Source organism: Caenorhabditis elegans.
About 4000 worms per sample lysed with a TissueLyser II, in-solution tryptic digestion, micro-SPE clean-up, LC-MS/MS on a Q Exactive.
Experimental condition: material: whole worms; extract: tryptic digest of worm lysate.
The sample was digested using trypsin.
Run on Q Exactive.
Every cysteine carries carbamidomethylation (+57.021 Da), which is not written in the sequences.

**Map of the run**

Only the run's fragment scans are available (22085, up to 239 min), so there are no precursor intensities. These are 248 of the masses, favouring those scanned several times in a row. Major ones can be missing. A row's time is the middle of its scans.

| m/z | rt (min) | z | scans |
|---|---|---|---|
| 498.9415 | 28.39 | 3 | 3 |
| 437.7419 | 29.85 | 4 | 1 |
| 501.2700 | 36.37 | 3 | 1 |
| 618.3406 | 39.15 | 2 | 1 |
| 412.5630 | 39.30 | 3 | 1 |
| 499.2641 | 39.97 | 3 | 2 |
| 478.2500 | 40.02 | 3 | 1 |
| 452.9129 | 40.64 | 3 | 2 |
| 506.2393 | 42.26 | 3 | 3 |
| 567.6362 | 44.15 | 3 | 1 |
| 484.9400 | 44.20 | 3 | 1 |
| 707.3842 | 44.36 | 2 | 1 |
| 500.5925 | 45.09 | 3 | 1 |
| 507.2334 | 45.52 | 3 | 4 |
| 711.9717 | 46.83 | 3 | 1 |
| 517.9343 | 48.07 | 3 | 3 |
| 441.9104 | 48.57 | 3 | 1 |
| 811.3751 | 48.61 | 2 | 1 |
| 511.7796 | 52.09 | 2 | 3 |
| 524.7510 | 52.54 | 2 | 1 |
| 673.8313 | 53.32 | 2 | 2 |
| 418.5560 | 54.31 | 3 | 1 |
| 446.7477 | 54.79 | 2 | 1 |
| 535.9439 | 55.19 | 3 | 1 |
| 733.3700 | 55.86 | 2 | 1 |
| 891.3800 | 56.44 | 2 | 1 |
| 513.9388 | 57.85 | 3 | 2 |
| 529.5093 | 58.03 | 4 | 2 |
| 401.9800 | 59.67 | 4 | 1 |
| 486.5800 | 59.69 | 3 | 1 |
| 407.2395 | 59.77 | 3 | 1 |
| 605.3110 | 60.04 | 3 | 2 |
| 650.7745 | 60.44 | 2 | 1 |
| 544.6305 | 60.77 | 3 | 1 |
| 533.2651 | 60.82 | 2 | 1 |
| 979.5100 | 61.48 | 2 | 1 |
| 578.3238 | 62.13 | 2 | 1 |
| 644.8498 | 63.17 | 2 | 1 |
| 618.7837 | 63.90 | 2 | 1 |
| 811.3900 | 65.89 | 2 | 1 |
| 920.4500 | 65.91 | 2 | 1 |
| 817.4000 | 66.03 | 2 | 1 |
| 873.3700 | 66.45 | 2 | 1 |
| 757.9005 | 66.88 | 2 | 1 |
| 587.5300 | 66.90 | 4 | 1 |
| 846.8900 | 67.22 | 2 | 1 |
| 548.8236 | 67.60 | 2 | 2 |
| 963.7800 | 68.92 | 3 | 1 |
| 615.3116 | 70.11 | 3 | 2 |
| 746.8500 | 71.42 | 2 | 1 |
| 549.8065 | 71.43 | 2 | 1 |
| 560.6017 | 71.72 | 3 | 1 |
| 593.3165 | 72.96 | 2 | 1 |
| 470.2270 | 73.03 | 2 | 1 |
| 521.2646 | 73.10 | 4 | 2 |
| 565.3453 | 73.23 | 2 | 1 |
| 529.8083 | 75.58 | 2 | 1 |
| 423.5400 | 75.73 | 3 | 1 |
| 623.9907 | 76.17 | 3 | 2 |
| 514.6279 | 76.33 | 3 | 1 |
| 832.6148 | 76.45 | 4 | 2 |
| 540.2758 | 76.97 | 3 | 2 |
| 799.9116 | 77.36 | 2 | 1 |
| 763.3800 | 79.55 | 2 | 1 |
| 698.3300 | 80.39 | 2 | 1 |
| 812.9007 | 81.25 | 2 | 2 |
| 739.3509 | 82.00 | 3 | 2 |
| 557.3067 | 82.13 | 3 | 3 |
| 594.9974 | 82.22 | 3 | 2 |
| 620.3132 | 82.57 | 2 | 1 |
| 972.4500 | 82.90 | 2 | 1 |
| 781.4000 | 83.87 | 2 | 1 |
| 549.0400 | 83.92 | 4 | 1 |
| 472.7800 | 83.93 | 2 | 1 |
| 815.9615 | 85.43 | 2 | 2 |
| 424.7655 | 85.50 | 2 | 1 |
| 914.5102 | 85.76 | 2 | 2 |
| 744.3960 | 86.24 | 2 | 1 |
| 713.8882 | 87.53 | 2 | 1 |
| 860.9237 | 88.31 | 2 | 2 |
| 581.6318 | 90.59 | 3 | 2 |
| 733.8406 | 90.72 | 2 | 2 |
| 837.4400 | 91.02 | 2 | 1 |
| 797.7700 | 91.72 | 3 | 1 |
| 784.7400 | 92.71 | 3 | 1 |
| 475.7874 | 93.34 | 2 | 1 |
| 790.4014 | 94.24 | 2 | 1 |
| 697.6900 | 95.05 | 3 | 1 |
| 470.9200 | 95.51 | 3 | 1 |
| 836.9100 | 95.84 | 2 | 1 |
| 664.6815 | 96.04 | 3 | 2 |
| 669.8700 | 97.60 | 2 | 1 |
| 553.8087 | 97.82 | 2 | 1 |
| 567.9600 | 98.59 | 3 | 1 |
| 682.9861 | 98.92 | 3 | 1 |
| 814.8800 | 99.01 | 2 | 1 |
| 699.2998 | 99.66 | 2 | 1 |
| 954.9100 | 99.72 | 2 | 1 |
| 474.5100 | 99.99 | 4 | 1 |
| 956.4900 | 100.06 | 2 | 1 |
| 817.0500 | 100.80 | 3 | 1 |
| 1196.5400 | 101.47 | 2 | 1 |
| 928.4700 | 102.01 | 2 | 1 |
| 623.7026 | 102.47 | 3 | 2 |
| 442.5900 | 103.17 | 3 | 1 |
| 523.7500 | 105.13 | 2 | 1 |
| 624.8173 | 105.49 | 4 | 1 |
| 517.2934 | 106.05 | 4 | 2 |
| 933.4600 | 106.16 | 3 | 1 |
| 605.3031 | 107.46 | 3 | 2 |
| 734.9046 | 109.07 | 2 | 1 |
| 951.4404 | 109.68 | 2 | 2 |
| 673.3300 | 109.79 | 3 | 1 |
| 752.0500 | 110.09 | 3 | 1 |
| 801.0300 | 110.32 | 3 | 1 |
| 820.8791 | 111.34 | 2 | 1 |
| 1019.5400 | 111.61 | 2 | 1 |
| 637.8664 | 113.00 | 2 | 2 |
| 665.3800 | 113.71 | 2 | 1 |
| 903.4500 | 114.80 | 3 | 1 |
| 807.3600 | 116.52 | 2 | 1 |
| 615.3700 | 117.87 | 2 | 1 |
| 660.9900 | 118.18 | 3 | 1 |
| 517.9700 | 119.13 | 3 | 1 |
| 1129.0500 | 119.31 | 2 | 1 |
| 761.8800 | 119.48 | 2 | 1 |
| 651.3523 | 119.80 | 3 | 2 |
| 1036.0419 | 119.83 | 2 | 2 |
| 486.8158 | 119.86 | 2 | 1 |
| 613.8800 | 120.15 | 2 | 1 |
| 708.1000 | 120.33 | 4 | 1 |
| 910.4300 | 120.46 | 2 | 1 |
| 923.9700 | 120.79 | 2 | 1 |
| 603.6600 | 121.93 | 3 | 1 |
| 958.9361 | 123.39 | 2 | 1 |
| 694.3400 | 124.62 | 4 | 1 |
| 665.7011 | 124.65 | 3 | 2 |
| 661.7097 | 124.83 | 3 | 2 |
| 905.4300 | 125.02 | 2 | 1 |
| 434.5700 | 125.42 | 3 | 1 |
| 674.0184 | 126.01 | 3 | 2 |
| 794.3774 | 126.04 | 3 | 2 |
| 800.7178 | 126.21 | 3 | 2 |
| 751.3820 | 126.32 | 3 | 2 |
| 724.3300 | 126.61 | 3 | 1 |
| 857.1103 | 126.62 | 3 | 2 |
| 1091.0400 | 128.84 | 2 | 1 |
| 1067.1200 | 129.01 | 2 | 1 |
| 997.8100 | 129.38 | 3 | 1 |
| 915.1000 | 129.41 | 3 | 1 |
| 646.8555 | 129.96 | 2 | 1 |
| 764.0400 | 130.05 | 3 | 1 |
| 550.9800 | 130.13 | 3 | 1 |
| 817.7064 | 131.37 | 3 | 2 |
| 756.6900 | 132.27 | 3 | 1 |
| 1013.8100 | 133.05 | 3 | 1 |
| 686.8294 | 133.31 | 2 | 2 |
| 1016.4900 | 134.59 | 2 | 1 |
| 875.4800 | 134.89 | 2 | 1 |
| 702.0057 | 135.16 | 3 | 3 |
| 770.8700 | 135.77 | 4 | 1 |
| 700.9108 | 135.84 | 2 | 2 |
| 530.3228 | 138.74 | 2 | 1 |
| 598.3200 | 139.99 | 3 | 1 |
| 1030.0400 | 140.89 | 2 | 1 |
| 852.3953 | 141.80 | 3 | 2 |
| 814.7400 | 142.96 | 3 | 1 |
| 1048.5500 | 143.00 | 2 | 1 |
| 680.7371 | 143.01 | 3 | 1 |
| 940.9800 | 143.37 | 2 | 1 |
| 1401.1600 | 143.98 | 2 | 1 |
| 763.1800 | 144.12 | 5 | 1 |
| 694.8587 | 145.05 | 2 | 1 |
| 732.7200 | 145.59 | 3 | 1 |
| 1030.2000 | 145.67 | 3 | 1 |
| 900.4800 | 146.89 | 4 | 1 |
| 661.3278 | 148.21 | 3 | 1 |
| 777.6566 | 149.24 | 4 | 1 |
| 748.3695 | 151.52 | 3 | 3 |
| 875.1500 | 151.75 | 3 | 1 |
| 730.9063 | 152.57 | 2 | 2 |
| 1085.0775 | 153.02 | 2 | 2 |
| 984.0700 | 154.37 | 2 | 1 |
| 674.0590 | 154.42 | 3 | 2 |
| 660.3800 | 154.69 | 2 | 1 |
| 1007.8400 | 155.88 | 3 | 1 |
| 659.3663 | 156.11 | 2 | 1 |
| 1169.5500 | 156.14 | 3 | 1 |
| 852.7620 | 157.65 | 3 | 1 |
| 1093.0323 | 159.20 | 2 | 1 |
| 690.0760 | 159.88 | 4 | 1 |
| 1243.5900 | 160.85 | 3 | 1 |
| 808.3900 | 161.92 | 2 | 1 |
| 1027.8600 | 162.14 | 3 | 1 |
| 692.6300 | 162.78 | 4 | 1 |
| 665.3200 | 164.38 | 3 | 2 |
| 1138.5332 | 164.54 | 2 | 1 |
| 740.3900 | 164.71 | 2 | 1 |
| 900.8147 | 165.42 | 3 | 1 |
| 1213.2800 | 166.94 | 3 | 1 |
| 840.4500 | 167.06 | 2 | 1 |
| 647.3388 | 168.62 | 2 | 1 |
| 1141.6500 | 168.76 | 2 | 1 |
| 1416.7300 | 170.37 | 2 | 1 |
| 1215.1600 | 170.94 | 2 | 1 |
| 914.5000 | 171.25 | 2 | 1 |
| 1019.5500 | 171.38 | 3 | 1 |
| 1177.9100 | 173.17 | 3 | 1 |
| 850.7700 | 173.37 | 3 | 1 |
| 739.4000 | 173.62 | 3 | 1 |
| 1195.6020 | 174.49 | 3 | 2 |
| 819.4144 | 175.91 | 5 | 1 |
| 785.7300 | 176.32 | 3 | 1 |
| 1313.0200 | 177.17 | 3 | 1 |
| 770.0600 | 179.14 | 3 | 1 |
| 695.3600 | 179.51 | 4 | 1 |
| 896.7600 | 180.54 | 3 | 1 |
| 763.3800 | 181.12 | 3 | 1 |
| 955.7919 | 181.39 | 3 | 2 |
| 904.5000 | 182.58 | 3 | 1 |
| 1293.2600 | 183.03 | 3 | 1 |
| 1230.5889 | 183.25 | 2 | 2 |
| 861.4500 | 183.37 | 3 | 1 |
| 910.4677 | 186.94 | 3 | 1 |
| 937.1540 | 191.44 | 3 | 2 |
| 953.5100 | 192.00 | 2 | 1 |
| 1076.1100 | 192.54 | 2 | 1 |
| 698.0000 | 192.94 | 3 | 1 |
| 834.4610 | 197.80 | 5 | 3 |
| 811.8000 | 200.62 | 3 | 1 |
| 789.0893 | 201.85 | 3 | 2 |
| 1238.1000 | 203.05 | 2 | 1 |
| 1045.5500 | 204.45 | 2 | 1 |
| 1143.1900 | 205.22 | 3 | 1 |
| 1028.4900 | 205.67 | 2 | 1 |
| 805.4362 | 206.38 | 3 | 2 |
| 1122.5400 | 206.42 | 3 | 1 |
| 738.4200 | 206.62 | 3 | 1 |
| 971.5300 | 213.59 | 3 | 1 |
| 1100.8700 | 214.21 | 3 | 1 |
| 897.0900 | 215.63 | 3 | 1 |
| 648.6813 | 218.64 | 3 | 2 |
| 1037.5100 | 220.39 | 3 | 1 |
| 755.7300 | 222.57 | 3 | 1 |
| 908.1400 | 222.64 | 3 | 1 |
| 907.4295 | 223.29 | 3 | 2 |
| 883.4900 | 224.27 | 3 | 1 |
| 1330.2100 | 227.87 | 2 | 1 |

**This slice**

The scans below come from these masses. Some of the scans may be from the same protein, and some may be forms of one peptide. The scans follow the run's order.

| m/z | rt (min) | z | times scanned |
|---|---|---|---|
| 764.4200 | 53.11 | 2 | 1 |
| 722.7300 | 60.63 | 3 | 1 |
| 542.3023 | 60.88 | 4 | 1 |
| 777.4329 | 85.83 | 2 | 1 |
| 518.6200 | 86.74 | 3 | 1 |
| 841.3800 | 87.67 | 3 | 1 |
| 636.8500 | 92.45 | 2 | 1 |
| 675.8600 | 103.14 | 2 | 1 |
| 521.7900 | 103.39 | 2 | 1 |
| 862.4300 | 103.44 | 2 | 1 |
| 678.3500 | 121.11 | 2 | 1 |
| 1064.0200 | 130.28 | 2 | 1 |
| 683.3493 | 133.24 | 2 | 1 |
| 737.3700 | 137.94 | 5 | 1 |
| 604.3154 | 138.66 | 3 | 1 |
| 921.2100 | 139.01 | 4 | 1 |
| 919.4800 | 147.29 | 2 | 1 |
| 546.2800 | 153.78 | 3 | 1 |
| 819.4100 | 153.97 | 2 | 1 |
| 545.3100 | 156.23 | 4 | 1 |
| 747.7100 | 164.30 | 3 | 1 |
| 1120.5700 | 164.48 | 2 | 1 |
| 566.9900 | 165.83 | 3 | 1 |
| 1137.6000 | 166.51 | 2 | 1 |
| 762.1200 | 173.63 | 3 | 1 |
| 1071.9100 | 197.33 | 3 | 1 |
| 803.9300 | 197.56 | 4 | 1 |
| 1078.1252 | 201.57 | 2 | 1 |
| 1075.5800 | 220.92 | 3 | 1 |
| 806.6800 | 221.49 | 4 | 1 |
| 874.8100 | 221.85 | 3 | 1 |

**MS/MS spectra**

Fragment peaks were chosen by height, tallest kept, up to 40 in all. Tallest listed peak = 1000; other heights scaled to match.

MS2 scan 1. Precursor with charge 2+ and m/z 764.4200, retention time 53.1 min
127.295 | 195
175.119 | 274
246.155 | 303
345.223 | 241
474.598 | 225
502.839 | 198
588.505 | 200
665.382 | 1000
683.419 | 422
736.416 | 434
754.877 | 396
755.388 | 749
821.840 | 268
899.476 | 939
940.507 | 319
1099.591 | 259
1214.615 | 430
Peptide call: VTLDSLYAPHAGKR (90%)
What each peak is:
175.12: y1
665.38: y6
736.42: y7
899.48: y8
1099.59: y10
1214.62: y11

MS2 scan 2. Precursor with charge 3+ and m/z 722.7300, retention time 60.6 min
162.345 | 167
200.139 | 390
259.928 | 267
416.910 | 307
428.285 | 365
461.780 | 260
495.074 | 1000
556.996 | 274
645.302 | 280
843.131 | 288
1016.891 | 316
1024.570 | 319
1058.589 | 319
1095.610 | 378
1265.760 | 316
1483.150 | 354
Peptide call: AKVNSSSQVAVAATHSLSPALK (60%)
What each peak is:
200.14: b2
428.29: y4
1024.57: y10
1095.61: y11

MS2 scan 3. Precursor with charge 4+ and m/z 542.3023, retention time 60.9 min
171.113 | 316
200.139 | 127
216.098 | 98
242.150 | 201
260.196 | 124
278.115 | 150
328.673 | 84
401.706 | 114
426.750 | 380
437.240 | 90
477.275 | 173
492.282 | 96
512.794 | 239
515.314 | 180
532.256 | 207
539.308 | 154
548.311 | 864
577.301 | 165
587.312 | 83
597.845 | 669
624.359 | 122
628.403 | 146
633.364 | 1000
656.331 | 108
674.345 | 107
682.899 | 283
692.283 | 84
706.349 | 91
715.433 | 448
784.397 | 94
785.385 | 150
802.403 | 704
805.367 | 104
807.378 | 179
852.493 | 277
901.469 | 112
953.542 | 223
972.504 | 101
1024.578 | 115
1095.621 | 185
Peptide call: AKVNSSSQVAVAATHSLSPALK (99%)
What each peak is:
171.11: internal VA
200.14: b2
216.10: internal SQ
242.15: internal AVA
260.20: y2
328.67: b7-H2O++
401.71: b8++
426.75: y8++
477.28: y9++
512.79: y10++
515.31: y5
539.31: y11-H2O++
548.31: y11++
587.31: b6
597.85: y12++
624.36: y13-H2O++
628.40: y6
633.36: y13++
656.33: b7-H2O
674.35: b7
682.90: y14++
715.43: y7
784.40: b8-H2O
785.39: b8-NH3
802.40: b8
852.49: y8
901.47: b9
953.54: y9
972.50: b10
1024.58: y10
1095.62: y11

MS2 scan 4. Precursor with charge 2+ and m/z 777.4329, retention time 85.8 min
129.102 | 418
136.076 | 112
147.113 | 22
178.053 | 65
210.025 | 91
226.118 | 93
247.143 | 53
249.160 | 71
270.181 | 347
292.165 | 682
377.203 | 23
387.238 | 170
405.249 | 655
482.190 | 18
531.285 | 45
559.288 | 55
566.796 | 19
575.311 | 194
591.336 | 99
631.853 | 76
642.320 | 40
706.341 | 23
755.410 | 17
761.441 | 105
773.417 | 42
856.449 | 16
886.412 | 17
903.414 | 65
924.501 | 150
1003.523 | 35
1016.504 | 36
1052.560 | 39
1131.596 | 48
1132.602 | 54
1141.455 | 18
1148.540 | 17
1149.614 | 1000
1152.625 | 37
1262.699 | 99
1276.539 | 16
Peptide call: YKIPQYGITLTEK (99%)
What each peak is:
129.10: y1-H2O
136.08: imm. Y
147.11: y1
226.12: internal PQ
292.17: b2
377.20: y3
387.24: b3-H2O
405.25: b3
559.29: internal PQYGI
566.80: y10-NH3++
575.31: y10++
591.34: y5
631.85: y11++
761.44: y7
924.50: y8
1052.56: y9
1131.60: y10-H2O
1132.60: y10-H2O iso1
1149.61: y10
1262.70: y11

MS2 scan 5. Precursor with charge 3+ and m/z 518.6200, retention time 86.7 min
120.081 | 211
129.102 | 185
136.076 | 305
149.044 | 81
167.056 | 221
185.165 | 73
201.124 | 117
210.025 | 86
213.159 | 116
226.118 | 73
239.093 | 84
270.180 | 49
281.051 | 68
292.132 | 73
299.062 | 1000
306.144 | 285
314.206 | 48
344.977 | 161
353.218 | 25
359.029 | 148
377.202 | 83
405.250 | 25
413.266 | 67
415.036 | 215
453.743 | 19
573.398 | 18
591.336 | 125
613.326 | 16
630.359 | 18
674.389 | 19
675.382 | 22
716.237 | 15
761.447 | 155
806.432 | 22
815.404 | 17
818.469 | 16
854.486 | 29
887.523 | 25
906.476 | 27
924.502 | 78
The same neutral mass as scan 4, in a different charge state. The peaks in common include scan 4's b3, y3, y5, y7 and y8.
Peptide call: YKIPQYGITLTEK (90%)
What each peak is:
129.10: y1-H2O
136.08: imm. Y
377.20: y3
405.25: b3
591.34: y5
613.33: b5-NH3
630.36: b5
761.45: y7
924.50: y8

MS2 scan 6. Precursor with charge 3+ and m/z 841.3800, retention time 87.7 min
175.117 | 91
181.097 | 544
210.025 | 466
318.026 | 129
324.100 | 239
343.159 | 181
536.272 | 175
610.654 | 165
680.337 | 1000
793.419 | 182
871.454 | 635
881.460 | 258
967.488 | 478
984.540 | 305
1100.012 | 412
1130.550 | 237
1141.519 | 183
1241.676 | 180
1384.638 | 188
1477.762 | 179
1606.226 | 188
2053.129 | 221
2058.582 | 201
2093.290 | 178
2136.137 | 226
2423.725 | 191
Peptide call: YCN(deam)ENNIHFQAYSSLGSPTYR (25%); alternatively YCNENN(deam)IHFQAYSSLGSPTYR (20%); alternatively YCNEN(deam)NIHFQAYSSLGSPTYR (20%); alternatively YCNENNIHFQAYSSLGSPTYR at M+1 (10%)
Either deamidation, or the instrument picked a heavier isotope.
What each peak is (first sequence):
175.12: y1
324.10: b2
343.16: internal GSPT
680.34: y6
793.42: y7
967.49: y9
1100.01: y19++
1130.55: y10

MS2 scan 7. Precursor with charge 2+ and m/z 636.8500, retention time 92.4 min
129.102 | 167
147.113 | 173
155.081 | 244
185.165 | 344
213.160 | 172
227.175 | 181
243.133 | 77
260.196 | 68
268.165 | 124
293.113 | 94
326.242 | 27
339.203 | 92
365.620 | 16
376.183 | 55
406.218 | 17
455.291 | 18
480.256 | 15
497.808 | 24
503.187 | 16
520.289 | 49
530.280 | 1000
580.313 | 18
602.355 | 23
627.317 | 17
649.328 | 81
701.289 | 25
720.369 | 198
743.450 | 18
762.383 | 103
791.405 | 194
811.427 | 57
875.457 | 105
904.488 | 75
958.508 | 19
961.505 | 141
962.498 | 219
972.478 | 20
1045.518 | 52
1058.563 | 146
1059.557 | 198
Peptide call: ITPGLAAETMIR (99%)
What each peak is:
520.29: y4
580.31: y11++
649.33: y5
720.37: y6
791.41: y7
904.49: y8
961.51: y9
1058.56: y10

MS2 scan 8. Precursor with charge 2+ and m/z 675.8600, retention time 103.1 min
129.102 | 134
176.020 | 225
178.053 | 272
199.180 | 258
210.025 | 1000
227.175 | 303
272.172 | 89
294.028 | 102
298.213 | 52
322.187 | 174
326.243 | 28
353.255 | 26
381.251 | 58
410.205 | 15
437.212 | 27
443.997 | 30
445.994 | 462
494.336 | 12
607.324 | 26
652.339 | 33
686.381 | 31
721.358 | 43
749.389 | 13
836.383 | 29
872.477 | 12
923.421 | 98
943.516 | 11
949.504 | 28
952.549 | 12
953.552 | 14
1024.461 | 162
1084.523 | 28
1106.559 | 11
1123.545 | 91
Peptide call: LLVTSDNGLDFR at M+1 (90%)
What each peak is:
199.18: a2
227.18: b2
322.19: y2
326.24: b3
437.21: y3
607.32: y5
721.36: y6
836.38: y7
923.42: y8
1024.46: y9
1123.55: y10

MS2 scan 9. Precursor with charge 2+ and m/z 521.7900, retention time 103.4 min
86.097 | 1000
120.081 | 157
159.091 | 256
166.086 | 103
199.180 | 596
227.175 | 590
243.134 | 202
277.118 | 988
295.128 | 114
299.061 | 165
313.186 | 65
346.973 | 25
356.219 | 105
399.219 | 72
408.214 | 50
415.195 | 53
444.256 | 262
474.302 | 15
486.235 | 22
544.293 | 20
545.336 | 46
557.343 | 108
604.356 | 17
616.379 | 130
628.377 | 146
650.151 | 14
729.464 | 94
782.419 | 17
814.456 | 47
Peptide call: LDWALPTAR (99%)
What each peak is:
86.10: imm. L/I
159.09: imm. W
399.22: y7-NH3++
415.20: b3
444.26: y4
486.24: b4
557.34: y5
628.38: y6
814.46: y7

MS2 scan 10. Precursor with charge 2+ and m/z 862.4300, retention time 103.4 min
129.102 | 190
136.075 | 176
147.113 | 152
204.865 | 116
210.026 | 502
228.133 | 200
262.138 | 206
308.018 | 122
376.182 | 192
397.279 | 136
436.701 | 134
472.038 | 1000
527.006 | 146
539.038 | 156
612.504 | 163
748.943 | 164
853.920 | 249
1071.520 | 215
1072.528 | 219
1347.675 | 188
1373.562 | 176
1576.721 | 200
Peptide call: DVLRDAVGNMYLNDK at M+1 (90%)
What each peak is:
129.10: y1-H2O
136.08: imm. Y
147.11: y1
228.13: internal AVG
262.14: y2
376.18: y3
1071.52: b10
1072.53: b10 iso1
1347.68: b12
1576.72: b14

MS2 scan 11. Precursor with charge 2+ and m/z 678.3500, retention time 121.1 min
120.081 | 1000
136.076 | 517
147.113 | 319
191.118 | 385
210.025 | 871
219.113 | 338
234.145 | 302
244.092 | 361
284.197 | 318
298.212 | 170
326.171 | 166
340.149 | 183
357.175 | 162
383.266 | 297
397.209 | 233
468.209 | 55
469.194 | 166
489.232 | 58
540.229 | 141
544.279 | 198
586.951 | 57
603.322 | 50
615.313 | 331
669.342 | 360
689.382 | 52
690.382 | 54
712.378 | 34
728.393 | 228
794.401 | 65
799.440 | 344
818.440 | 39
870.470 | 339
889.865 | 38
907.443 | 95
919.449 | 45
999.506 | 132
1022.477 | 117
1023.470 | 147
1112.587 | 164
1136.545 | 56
Peptide call: QDLEAALAFYSK (99%)
What each peak is:
120.08: imm. F
136.08: imm. Y
147.11: y1
191.12: internal AF-CO
219.11: internal AF
234.15: y2
244.09: b2
340.15: b3-NH3
357.18: b3
397.21: y3
468.21: b4-H2O
469.19: b4-NH3
540.23: b5-NH3
544.28: y4
615.31: y5
669.34: precursor-H2O++
728.39: y6
794.40: b8-H2O
799.44: y7
870.47: y8
999.51: y9
1112.59: y10

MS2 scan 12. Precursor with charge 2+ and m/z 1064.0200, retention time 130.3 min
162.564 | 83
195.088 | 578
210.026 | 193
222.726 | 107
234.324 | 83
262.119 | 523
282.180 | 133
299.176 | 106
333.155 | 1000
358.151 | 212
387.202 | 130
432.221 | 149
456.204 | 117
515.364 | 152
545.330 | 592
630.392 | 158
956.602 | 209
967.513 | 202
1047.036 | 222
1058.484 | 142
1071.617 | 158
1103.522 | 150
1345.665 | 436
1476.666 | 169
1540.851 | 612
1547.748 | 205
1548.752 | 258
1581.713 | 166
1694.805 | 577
Peptide call: FNAVFAMELEHYEPISTK at M+1 (90%)
What each peak is:
262.12: b2
333.16: b3
432.22: b4
545.33: y5
1103.52: y9
1345.67: y11
1547.75: y13
1548.75: y13 iso1
1581.71: b13
1694.81: y14

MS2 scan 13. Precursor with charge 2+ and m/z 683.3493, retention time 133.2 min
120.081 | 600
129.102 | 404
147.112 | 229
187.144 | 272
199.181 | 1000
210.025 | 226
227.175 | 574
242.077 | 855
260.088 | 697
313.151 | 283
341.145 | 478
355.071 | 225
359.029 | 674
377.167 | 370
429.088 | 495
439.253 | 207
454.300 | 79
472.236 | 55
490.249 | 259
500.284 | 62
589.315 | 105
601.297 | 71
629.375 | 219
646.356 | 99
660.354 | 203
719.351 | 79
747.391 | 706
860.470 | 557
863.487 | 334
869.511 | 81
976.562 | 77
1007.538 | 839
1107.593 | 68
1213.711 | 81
Peptide call: DGSVFLSAVIDDK (99%)
What each peak is:
120.08: imm. F
129.10: y1-H2O
147.11: y1
242.08: b3-H2O
260.09: b3
341.15: b4-H2O
377.17: y3
472.24: y4-H2O
490.25: y4
589.32: y5
601.30: b6-H2O
660.35: y6
747.39: y7
860.47: y8
1007.54: y9

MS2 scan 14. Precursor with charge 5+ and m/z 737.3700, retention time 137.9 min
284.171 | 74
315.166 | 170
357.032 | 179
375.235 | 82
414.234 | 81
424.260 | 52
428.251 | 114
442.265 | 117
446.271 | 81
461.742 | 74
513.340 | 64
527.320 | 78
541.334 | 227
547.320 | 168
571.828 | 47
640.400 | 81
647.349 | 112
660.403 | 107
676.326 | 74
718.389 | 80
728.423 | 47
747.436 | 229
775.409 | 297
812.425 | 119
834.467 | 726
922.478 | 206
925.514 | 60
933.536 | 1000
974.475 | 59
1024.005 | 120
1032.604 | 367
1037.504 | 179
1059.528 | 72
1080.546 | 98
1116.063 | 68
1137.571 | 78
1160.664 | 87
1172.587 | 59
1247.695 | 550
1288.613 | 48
Peptide call: LAATSLAFGHSTPQ(deam)YTLHSFVINSTDFGASLYHK (35%); alternatively LAATSLAFGHSTPQYTLHSFVINSTDFGASLYHK at M+1 (30%); alternatively LAATSLAFGHSTPQYTLHSFVIN(deam)STDFGASLYHK (5%)
What each peak is (first sequence):
284.17: y2
461.74: y8++
647.35: y5
718.39: y6
775.41: y7
922.48: y8
1037.50: y9
1116.06: b21++

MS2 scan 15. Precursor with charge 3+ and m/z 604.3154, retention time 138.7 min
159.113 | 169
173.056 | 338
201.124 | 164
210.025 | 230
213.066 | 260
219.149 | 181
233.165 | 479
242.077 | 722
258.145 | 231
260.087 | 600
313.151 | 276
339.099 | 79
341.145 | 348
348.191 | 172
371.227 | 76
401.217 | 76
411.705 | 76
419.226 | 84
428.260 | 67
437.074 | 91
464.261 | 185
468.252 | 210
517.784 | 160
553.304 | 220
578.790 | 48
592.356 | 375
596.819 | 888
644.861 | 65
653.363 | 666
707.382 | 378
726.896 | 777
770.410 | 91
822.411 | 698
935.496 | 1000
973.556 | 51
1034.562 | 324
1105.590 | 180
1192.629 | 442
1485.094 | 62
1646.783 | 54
Relative to scan 13, the neutral mass is about 445.24 Da heavier. The peaks in common include scan 13's b3. Shifted by that mass: that scan's y1 to 592.36 (y5 here), y3 to 822.41 (y7 here), y4 to 935.50 (y8 here), y5 to 1034.56 (y9 here), y6 to 1105.59 (y10 here).
Peptide call: DGSVFLSAVIDDKAFAR (99%)
What each peak is:
173.06: b2
201.12: internal LS
242.08: b3-H2O
258.15: internal SAV
260.09: b3
341.15: b4-H2O
348.19: internal FLS
371.23: internal LSAV
411.71: y7++
419.23: internal FLSA
464.26: y4
468.25: y8++
517.78: y9++
553.30: y10++
592.36: y5
596.82: y11++
653.36: y12++
707.38: y6
726.90: y13++
822.41: y7
935.50: y8
1034.56: y9
1105.59: y10
1192.63: y11

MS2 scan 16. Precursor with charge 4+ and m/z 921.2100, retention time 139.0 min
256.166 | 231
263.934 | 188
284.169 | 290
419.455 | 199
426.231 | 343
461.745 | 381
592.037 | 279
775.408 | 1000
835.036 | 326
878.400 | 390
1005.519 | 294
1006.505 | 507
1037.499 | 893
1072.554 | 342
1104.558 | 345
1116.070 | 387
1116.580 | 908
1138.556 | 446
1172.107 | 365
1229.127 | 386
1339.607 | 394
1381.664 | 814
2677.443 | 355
Peptide call: LAATSLAFGHSTPQYTLHSFVINSTDFGASLYHK (60%)
What each peak is:
256.17: b3
284.17: y2
426.23: b5-H2O
461.75: y8++
775.41: y7
1037.50: y9
1138.56: y10
1172.11: b22++
1229.13: b23++
1339.61: y12

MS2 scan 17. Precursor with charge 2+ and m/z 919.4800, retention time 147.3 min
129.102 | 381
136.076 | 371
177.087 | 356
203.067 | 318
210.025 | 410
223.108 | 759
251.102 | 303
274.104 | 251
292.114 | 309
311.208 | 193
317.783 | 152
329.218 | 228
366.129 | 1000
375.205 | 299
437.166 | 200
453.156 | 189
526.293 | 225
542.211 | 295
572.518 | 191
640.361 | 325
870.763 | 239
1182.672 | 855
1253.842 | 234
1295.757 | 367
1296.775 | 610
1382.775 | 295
Peptide call: SKLPDVNLTTLISYDSA at M+1 (90%)
What each peak is:
136.08: imm. Y
177.09: y2
203.07: internal DS
223.11: internal SY-CO
251.10: internal SY
274.10: y3-H2O
292.11: y3
311.21: b3-H2O
329.22: b3
366.13: internal SYD
437.17: y4-H2O
526.29: b10-H2O++
542.21: y5
640.36: b6
1182.67: b11
1295.76: b12

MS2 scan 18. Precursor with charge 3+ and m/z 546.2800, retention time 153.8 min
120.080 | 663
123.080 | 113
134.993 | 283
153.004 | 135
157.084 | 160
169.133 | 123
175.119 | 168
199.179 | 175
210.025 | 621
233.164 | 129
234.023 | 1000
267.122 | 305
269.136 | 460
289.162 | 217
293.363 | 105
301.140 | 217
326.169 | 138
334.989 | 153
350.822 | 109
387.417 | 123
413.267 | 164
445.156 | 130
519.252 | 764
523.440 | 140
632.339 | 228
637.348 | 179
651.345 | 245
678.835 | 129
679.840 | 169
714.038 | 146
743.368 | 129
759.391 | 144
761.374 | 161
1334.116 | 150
Peptide call: SSFIEALGAELTENR (90%)
What each peak is:
120.08: imm. F
175.12: y1
289.16: y2
519.25: y4
632.34: y5
743.37: y6-H2O
761.37: y6

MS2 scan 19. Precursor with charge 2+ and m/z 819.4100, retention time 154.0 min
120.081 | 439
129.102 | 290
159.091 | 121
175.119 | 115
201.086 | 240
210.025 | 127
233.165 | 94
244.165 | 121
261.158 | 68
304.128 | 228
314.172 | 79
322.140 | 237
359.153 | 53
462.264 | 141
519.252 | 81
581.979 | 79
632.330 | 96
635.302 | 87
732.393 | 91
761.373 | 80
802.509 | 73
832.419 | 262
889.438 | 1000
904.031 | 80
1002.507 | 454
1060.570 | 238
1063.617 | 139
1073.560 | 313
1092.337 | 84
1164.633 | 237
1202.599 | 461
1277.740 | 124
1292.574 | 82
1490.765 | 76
Peptide call: SSFIEALGAELTENR at M+1 (99%)
What each peak is:
120.08: imm. F
175.12: y1
201.09: internal EA
233.17: internal FI-CO
261.16: internal FI
304.13: b3-H2O
314.17: internal IEA
322.14: b3
519.25: y4
632.33: y5
635.30: b6
761.37: y6
832.42: y7
889.44: y8
1002.51: y9
1073.56: y10
1202.60: y11

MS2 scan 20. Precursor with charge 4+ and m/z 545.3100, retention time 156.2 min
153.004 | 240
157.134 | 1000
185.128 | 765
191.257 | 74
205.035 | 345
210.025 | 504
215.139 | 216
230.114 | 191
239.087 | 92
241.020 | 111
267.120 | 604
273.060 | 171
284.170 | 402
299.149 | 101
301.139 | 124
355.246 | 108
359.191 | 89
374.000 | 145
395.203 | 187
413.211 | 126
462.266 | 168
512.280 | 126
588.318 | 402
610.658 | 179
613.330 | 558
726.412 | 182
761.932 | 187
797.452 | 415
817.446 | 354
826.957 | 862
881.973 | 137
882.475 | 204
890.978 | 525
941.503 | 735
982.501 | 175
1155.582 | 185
Peptide call: LAITQEDIDRLLALTVEHK (99%)
What each peak is:
157.13: a2
185.13: b2
215.14: internal IT
230.11: internal TQ
284.17: y2
395.20: y3-H2O
413.21: y3
512.28: y4
613.33: y5
726.41: y6
761.93: y13++
797.45: y7
817.45: y14-H2O++
881.97: y15-NH3++
882.48: y15-NH3++ iso1
1155.58: b10

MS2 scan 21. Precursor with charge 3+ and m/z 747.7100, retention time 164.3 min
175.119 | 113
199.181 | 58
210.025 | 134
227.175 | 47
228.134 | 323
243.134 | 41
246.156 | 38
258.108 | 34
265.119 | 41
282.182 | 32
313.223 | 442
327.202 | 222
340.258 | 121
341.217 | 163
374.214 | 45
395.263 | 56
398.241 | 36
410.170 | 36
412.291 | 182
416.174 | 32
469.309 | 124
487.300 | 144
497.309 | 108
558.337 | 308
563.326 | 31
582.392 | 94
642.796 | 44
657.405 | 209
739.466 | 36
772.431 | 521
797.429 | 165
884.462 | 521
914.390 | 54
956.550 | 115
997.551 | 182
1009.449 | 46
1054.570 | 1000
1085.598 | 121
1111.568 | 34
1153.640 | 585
Peptide call: YTYATGEQIQEAIDVALQAR at M+1 (98%)
What each peak is:
175.12: y1
246.16: y2
265.12: b2
374.21: y3
410.17: b3-H2O
487.30: y4
558.34: y5
657.41: y6
772.43: y7
914.39: b8
956.55: y9
1085.60: y10

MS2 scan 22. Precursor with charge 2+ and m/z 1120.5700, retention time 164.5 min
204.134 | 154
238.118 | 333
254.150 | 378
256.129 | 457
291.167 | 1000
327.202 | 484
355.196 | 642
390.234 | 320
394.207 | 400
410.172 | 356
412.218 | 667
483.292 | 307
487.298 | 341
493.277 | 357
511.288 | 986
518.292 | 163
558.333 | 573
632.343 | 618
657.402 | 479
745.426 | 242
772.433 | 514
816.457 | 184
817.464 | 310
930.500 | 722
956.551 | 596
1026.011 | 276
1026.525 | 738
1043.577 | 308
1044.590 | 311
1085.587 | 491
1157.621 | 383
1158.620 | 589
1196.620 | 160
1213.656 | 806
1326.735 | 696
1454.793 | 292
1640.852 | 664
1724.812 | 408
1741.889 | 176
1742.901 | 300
Peptide call: YTYATGEQIQEAIDVALQAR (99%)
What each peak is:
410.17: b3-H2O
487.30: y4
558.33: y5
657.40: y6
772.43: y7
956.55: y9
1085.59: y10
1196.62: y11-NH3
1213.66: y11
1326.74: y12
1454.79: y13
1640.85: y15
1741.89: y16
1742.90: y16 iso1

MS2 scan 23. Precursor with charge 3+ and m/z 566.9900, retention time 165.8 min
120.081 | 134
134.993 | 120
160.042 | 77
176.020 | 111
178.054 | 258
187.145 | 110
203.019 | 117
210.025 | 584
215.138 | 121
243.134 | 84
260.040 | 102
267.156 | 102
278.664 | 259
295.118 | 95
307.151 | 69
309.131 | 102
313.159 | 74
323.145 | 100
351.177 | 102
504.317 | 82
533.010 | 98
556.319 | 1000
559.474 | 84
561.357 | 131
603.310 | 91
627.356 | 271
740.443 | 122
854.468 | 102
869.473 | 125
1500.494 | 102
Peptide call: VGEAFVLIELAPLNGR at M+1 (90%)
What each peak is:
120.08: imm. F
215.14: internal IE-CO
243.13: internal IE
278.66: y5++
556.32: y5
603.31: b6
627.36: y6
740.44: y7
869.47: y8

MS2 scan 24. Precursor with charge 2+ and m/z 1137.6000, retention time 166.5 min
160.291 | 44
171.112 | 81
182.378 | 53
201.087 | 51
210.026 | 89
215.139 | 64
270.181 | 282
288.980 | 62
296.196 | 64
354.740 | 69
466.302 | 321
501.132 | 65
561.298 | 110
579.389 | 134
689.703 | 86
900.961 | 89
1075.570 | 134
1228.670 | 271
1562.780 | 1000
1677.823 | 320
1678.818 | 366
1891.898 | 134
Peptide call: VAVLTIDPTSAMTGGSVLGDLTR (90%)
What each peak is:
171.11: b2
215.14: internal LT
270.18: b3
466.30: b5-H2O
561.30: y5
579.39: b6-H2O
1075.57: y11
1562.78: y16

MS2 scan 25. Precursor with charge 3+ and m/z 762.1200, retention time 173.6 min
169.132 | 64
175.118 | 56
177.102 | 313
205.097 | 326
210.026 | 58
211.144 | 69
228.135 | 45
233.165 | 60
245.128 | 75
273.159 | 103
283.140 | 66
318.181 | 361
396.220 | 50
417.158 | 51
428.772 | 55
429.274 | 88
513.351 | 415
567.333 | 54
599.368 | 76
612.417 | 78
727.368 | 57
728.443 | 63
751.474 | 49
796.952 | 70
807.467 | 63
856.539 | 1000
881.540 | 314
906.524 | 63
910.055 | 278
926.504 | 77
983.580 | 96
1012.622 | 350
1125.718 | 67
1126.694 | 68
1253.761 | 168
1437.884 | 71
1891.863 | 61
Peptide call: GFLFGPQVAIQLGVPFVPIRK at M+1 (99%)
What each peak is:
177.10: a2
205.10: b2
211.14: internal PI
228.14: internal QV
245.13: internal PF
283.14: internal GPQ
318.18: b3
396.22: internal PQVA
428.77: y7++
429.27: y7++ iso1
513.35: y4
612.42: y5
856.54: y7
881.54: y16++
910.06: y17++
983.58: y18++
1012.62: y9
1125.72: y10
1253.76: y11
1437.88: y13

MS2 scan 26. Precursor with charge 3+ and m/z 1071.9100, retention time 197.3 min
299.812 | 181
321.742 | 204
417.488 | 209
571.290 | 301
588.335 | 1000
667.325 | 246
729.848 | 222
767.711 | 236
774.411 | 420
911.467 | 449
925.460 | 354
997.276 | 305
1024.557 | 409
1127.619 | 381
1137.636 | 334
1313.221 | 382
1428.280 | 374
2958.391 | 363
Peptide call: ESIEESLSNLKVEYLDLLLIHWPGSSLK at M+1 (90%)
What each peak is:
588.34: y6
774.41: y7
911.47: y8
925.46: b16++
1024.56: y9
1137.64: y10
1313.22: y23++

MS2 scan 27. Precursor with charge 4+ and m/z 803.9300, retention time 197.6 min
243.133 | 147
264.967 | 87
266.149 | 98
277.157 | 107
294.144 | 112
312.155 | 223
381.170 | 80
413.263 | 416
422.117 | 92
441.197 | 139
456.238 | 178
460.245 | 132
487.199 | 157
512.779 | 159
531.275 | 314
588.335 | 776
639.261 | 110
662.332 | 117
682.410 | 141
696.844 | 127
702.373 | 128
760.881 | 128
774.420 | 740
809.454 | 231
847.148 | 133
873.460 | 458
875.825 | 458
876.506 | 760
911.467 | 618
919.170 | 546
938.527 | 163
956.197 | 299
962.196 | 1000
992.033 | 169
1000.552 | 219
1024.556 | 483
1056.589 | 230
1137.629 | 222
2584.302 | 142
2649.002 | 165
Peptide call: ESIEESLSNLKVEYLDLLLIHWPGSSLK (90%)
What each peak is:
312.16: b3-H2O
441.20: b4-H2O
456.24: y8++
512.78: y9++
588.34: y6
682.41: y12++
774.42: y7
875.83: y23+++
911.47: y8
992.03: y17++
1024.56: y9
1137.63: y10

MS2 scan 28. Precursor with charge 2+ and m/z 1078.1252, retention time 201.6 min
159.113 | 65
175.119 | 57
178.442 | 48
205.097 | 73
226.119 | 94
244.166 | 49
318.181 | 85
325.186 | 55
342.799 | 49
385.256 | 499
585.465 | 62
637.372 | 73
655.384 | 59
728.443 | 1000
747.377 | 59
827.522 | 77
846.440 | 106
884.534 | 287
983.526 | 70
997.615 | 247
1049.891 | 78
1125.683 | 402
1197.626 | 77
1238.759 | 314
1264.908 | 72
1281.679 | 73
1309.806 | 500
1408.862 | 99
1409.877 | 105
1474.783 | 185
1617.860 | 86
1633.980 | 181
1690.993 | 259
Peptide call: GFLFGPQVAIQLGVPFVPIR (99%)
What each peak is:
175.12: y1
205.10: b2
226.12: internal PQ
318.18: b3
325.19: internal PQV
385.26: y3
728.44: y6
747.38: b7
827.52: y7
846.44: b8
884.53: y8
997.62: y9
1125.68: y10
1238.76: y11
1309.81: y12
1408.86: y13
1409.88: y13 iso1
1633.98: y15
1690.99: y16

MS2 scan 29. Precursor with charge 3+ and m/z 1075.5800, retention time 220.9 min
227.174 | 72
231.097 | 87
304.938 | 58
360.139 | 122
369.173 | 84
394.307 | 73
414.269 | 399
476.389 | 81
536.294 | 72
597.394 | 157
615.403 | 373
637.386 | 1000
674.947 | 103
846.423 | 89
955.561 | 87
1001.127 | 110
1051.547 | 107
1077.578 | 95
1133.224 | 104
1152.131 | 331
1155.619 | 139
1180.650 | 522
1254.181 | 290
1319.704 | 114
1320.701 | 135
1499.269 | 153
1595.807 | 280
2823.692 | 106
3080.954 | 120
Peptide call: LLTEEMFGPVVTVLVYEDSKVDEVLATVK at M+1 (60%)
What each peak is:
227.17: b2
360.14: internal TEE
1152.13: y21++
1180.65: y22++
1254.18: y23++
1319.70: y24++
1499.27: y27++
1595.81: y14

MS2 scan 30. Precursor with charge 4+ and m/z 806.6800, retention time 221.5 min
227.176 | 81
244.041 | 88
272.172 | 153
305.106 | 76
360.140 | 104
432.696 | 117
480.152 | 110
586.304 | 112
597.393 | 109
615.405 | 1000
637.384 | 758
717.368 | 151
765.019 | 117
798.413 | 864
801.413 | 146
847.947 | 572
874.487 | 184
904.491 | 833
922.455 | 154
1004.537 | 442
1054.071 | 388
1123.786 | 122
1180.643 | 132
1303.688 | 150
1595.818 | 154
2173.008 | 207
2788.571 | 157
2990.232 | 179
Peptide call: LLTEEMFGPVVTVLVYEDSKVDEVLATVK (90%)
What each peak is:
227.18: b2
360.14: internal TEE
586.30: b5
798.41: y14++
847.95: y15++
874.49: y8
904.49: y16++
1004.54: y18++
1054.07: y19++
1180.64: y22++
1303.69: y12
1595.82: y14

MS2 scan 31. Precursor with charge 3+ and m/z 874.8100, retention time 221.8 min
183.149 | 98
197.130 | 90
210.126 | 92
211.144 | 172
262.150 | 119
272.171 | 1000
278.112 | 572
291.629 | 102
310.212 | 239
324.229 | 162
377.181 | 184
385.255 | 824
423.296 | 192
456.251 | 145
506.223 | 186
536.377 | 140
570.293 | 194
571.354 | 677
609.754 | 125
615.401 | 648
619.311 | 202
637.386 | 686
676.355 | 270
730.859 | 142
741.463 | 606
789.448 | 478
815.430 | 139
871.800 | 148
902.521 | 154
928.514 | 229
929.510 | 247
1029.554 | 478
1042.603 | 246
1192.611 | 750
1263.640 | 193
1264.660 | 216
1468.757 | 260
Peptide call: YNVEIPVLLLGFAYCQGISVLPR at M+1 (99%)
What each peak is:
183.15: internal IP-CO
197.13: internal PV
211.14: internal IP
272.17: y2
278.11: b2
310.21: internal IPV
377.18: b3
385.26: y3
423.30: internal IPVL
506.22: b4
536.38: internal PVLLL
571.35: y5
619.31: b5
741.46: y7
815.43: b7
928.51: b8
929.51: b8 iso1
1029.55: y9
1192.61: y10
1263.64: y11

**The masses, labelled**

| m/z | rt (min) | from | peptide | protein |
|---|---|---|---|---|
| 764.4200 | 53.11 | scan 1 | VTLDSLYAPHAGKR | vdac-1 |
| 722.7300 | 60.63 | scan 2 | AKVNSSSQVAVAATHSLSPALK (uncertain) | vdac-1, if the peptide is right |
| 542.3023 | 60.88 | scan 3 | AKVNSSSQVAVAATHSLSPALK | vdac-1 |
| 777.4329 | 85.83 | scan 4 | YKIPQYGITLTEK | vdac-1 |
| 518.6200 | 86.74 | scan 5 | YKIPQYGITLTEK | vdac-1 |
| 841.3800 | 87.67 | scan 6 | YCN(deam)ENNIHFQAYSSLGSPTYR (uncertain) | C35D10.6 |
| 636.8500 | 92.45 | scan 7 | ITPGLAAETMIR | mmaa-1 |
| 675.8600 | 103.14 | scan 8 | LLVTSDNGLDFR at M+1 | - |
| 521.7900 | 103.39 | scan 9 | LDWALPTAR | vdac-1 |
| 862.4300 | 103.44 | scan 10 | DVLRDAVGNMYLNDK at M+1 | alh-6 |
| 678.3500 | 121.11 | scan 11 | QDLEAALAFYSK | alh-6 |
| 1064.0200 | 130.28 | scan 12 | FNAVFAMELEHYEPISTK at M+1 | alh-6 |
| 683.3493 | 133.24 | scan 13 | DGSVFLSAVIDDK | alh-6 |
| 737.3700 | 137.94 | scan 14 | LAATSLAFGHSTPQ(deam)YTLHSFVINSTDFGASLYHK (only a guess) | vdac-1, if the peptide is right |
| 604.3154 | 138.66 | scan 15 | DGSVFLSAVIDDKAFAR | alh-6 |
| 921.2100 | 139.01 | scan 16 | LAATSLAFGHSTPQYTLHSFVINSTDFGASLYHK (uncertain) | vdac-1, if the peptide is right |
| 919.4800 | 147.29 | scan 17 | SKLPDVNLTTLISYDSA at M+1 | aprt-1 |
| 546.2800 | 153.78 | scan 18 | SSFIEALGAELTENR | mmaa-1 |
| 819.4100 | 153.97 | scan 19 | SSFIEALGAELTENR at M+1 | mmaa-1 |
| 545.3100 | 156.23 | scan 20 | LAITQEDIDRLLALTVEHK | C35D10.6 |
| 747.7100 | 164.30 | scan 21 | YTYATGEQIQEAIDVALQAR at M+1 | alh-6 |
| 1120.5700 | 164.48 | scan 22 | YTYATGEQIQEAIDVALQAR | alh-6 |
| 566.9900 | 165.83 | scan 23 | VGEAFVLIELAPLNGR at M+1 | aprt-1 |
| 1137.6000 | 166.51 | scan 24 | VAVLTIDPTSAMTGGSVLGDLTR | mmaa-1 |
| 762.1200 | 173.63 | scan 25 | GFLFGPQVAIQLGVPFVPIRK at M+1 | aprt-1 |
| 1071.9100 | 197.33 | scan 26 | ESIEESLSNLKVEYLDLLLIHWPGSSLK at M+1 | C35D10.6 |
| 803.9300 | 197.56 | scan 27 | ESIEESLSNLKVEYLDLLLIHWPGSSLK | C35D10.6 |
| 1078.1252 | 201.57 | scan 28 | GFLFGPQVAIQLGVPFVPIR | aprt-1 |
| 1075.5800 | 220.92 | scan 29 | LLTEEMFGPVVTVLVYEDSKVDEVLATVK at M+1 (uncertain) | alh-6, if the peptide is right |
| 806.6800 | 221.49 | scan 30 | LLTEEMFGPVVTVLVYEDSKVDEVLATVK | alh-6 |
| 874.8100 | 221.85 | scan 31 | YNVEIPVLLLGFAYCQGISVLPR at M+1 | C35D10.6 |

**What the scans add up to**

- Scans 1, 3, 4, 5 and 9: 4 peptides of Probable voltage-dependent anion-selective channel (vdac-1, Q21752). These scans cover residues 63-75, 98-111, 117-125 and 235-256 of its 283 residues. Scans 2, 14 and 16 may belong here too.
- Scans 6, 20, 26, 27 and 31: 4 peptides of NADP-dependent oxidoreductase domain-containing protein (C35D10.6, Q18483). These scans cover residues 90-117, 186-206, 222-244 and 260-278 of its 287 residues.
- Scans 7, 18, 19 and 24: 3 peptides of Methylmalonic aciduria type A homolog, mitochondrial (mmaa-1, Q22111). These scans cover residues 138-152, 156-178 and 383-394 of its 399 residues.
- Scans 10, 11, 12, 13, 15, 21, 22 and 30: 7 peptides of Multifunctional fusion protein (alh-6, G5EC31). These scans cover residues 48-59, 94-113, 172-189, 382-398, 443-471 and 495-509 of its 563 residues. Scan 29 may belong here too.
- Scans 17, 23, 25 and 28: 4 peptides of Adenine phosphoribosyltransferase (aprt-1, P91455). These scans cover residues 71-91 and 153-185 of its 185 residues.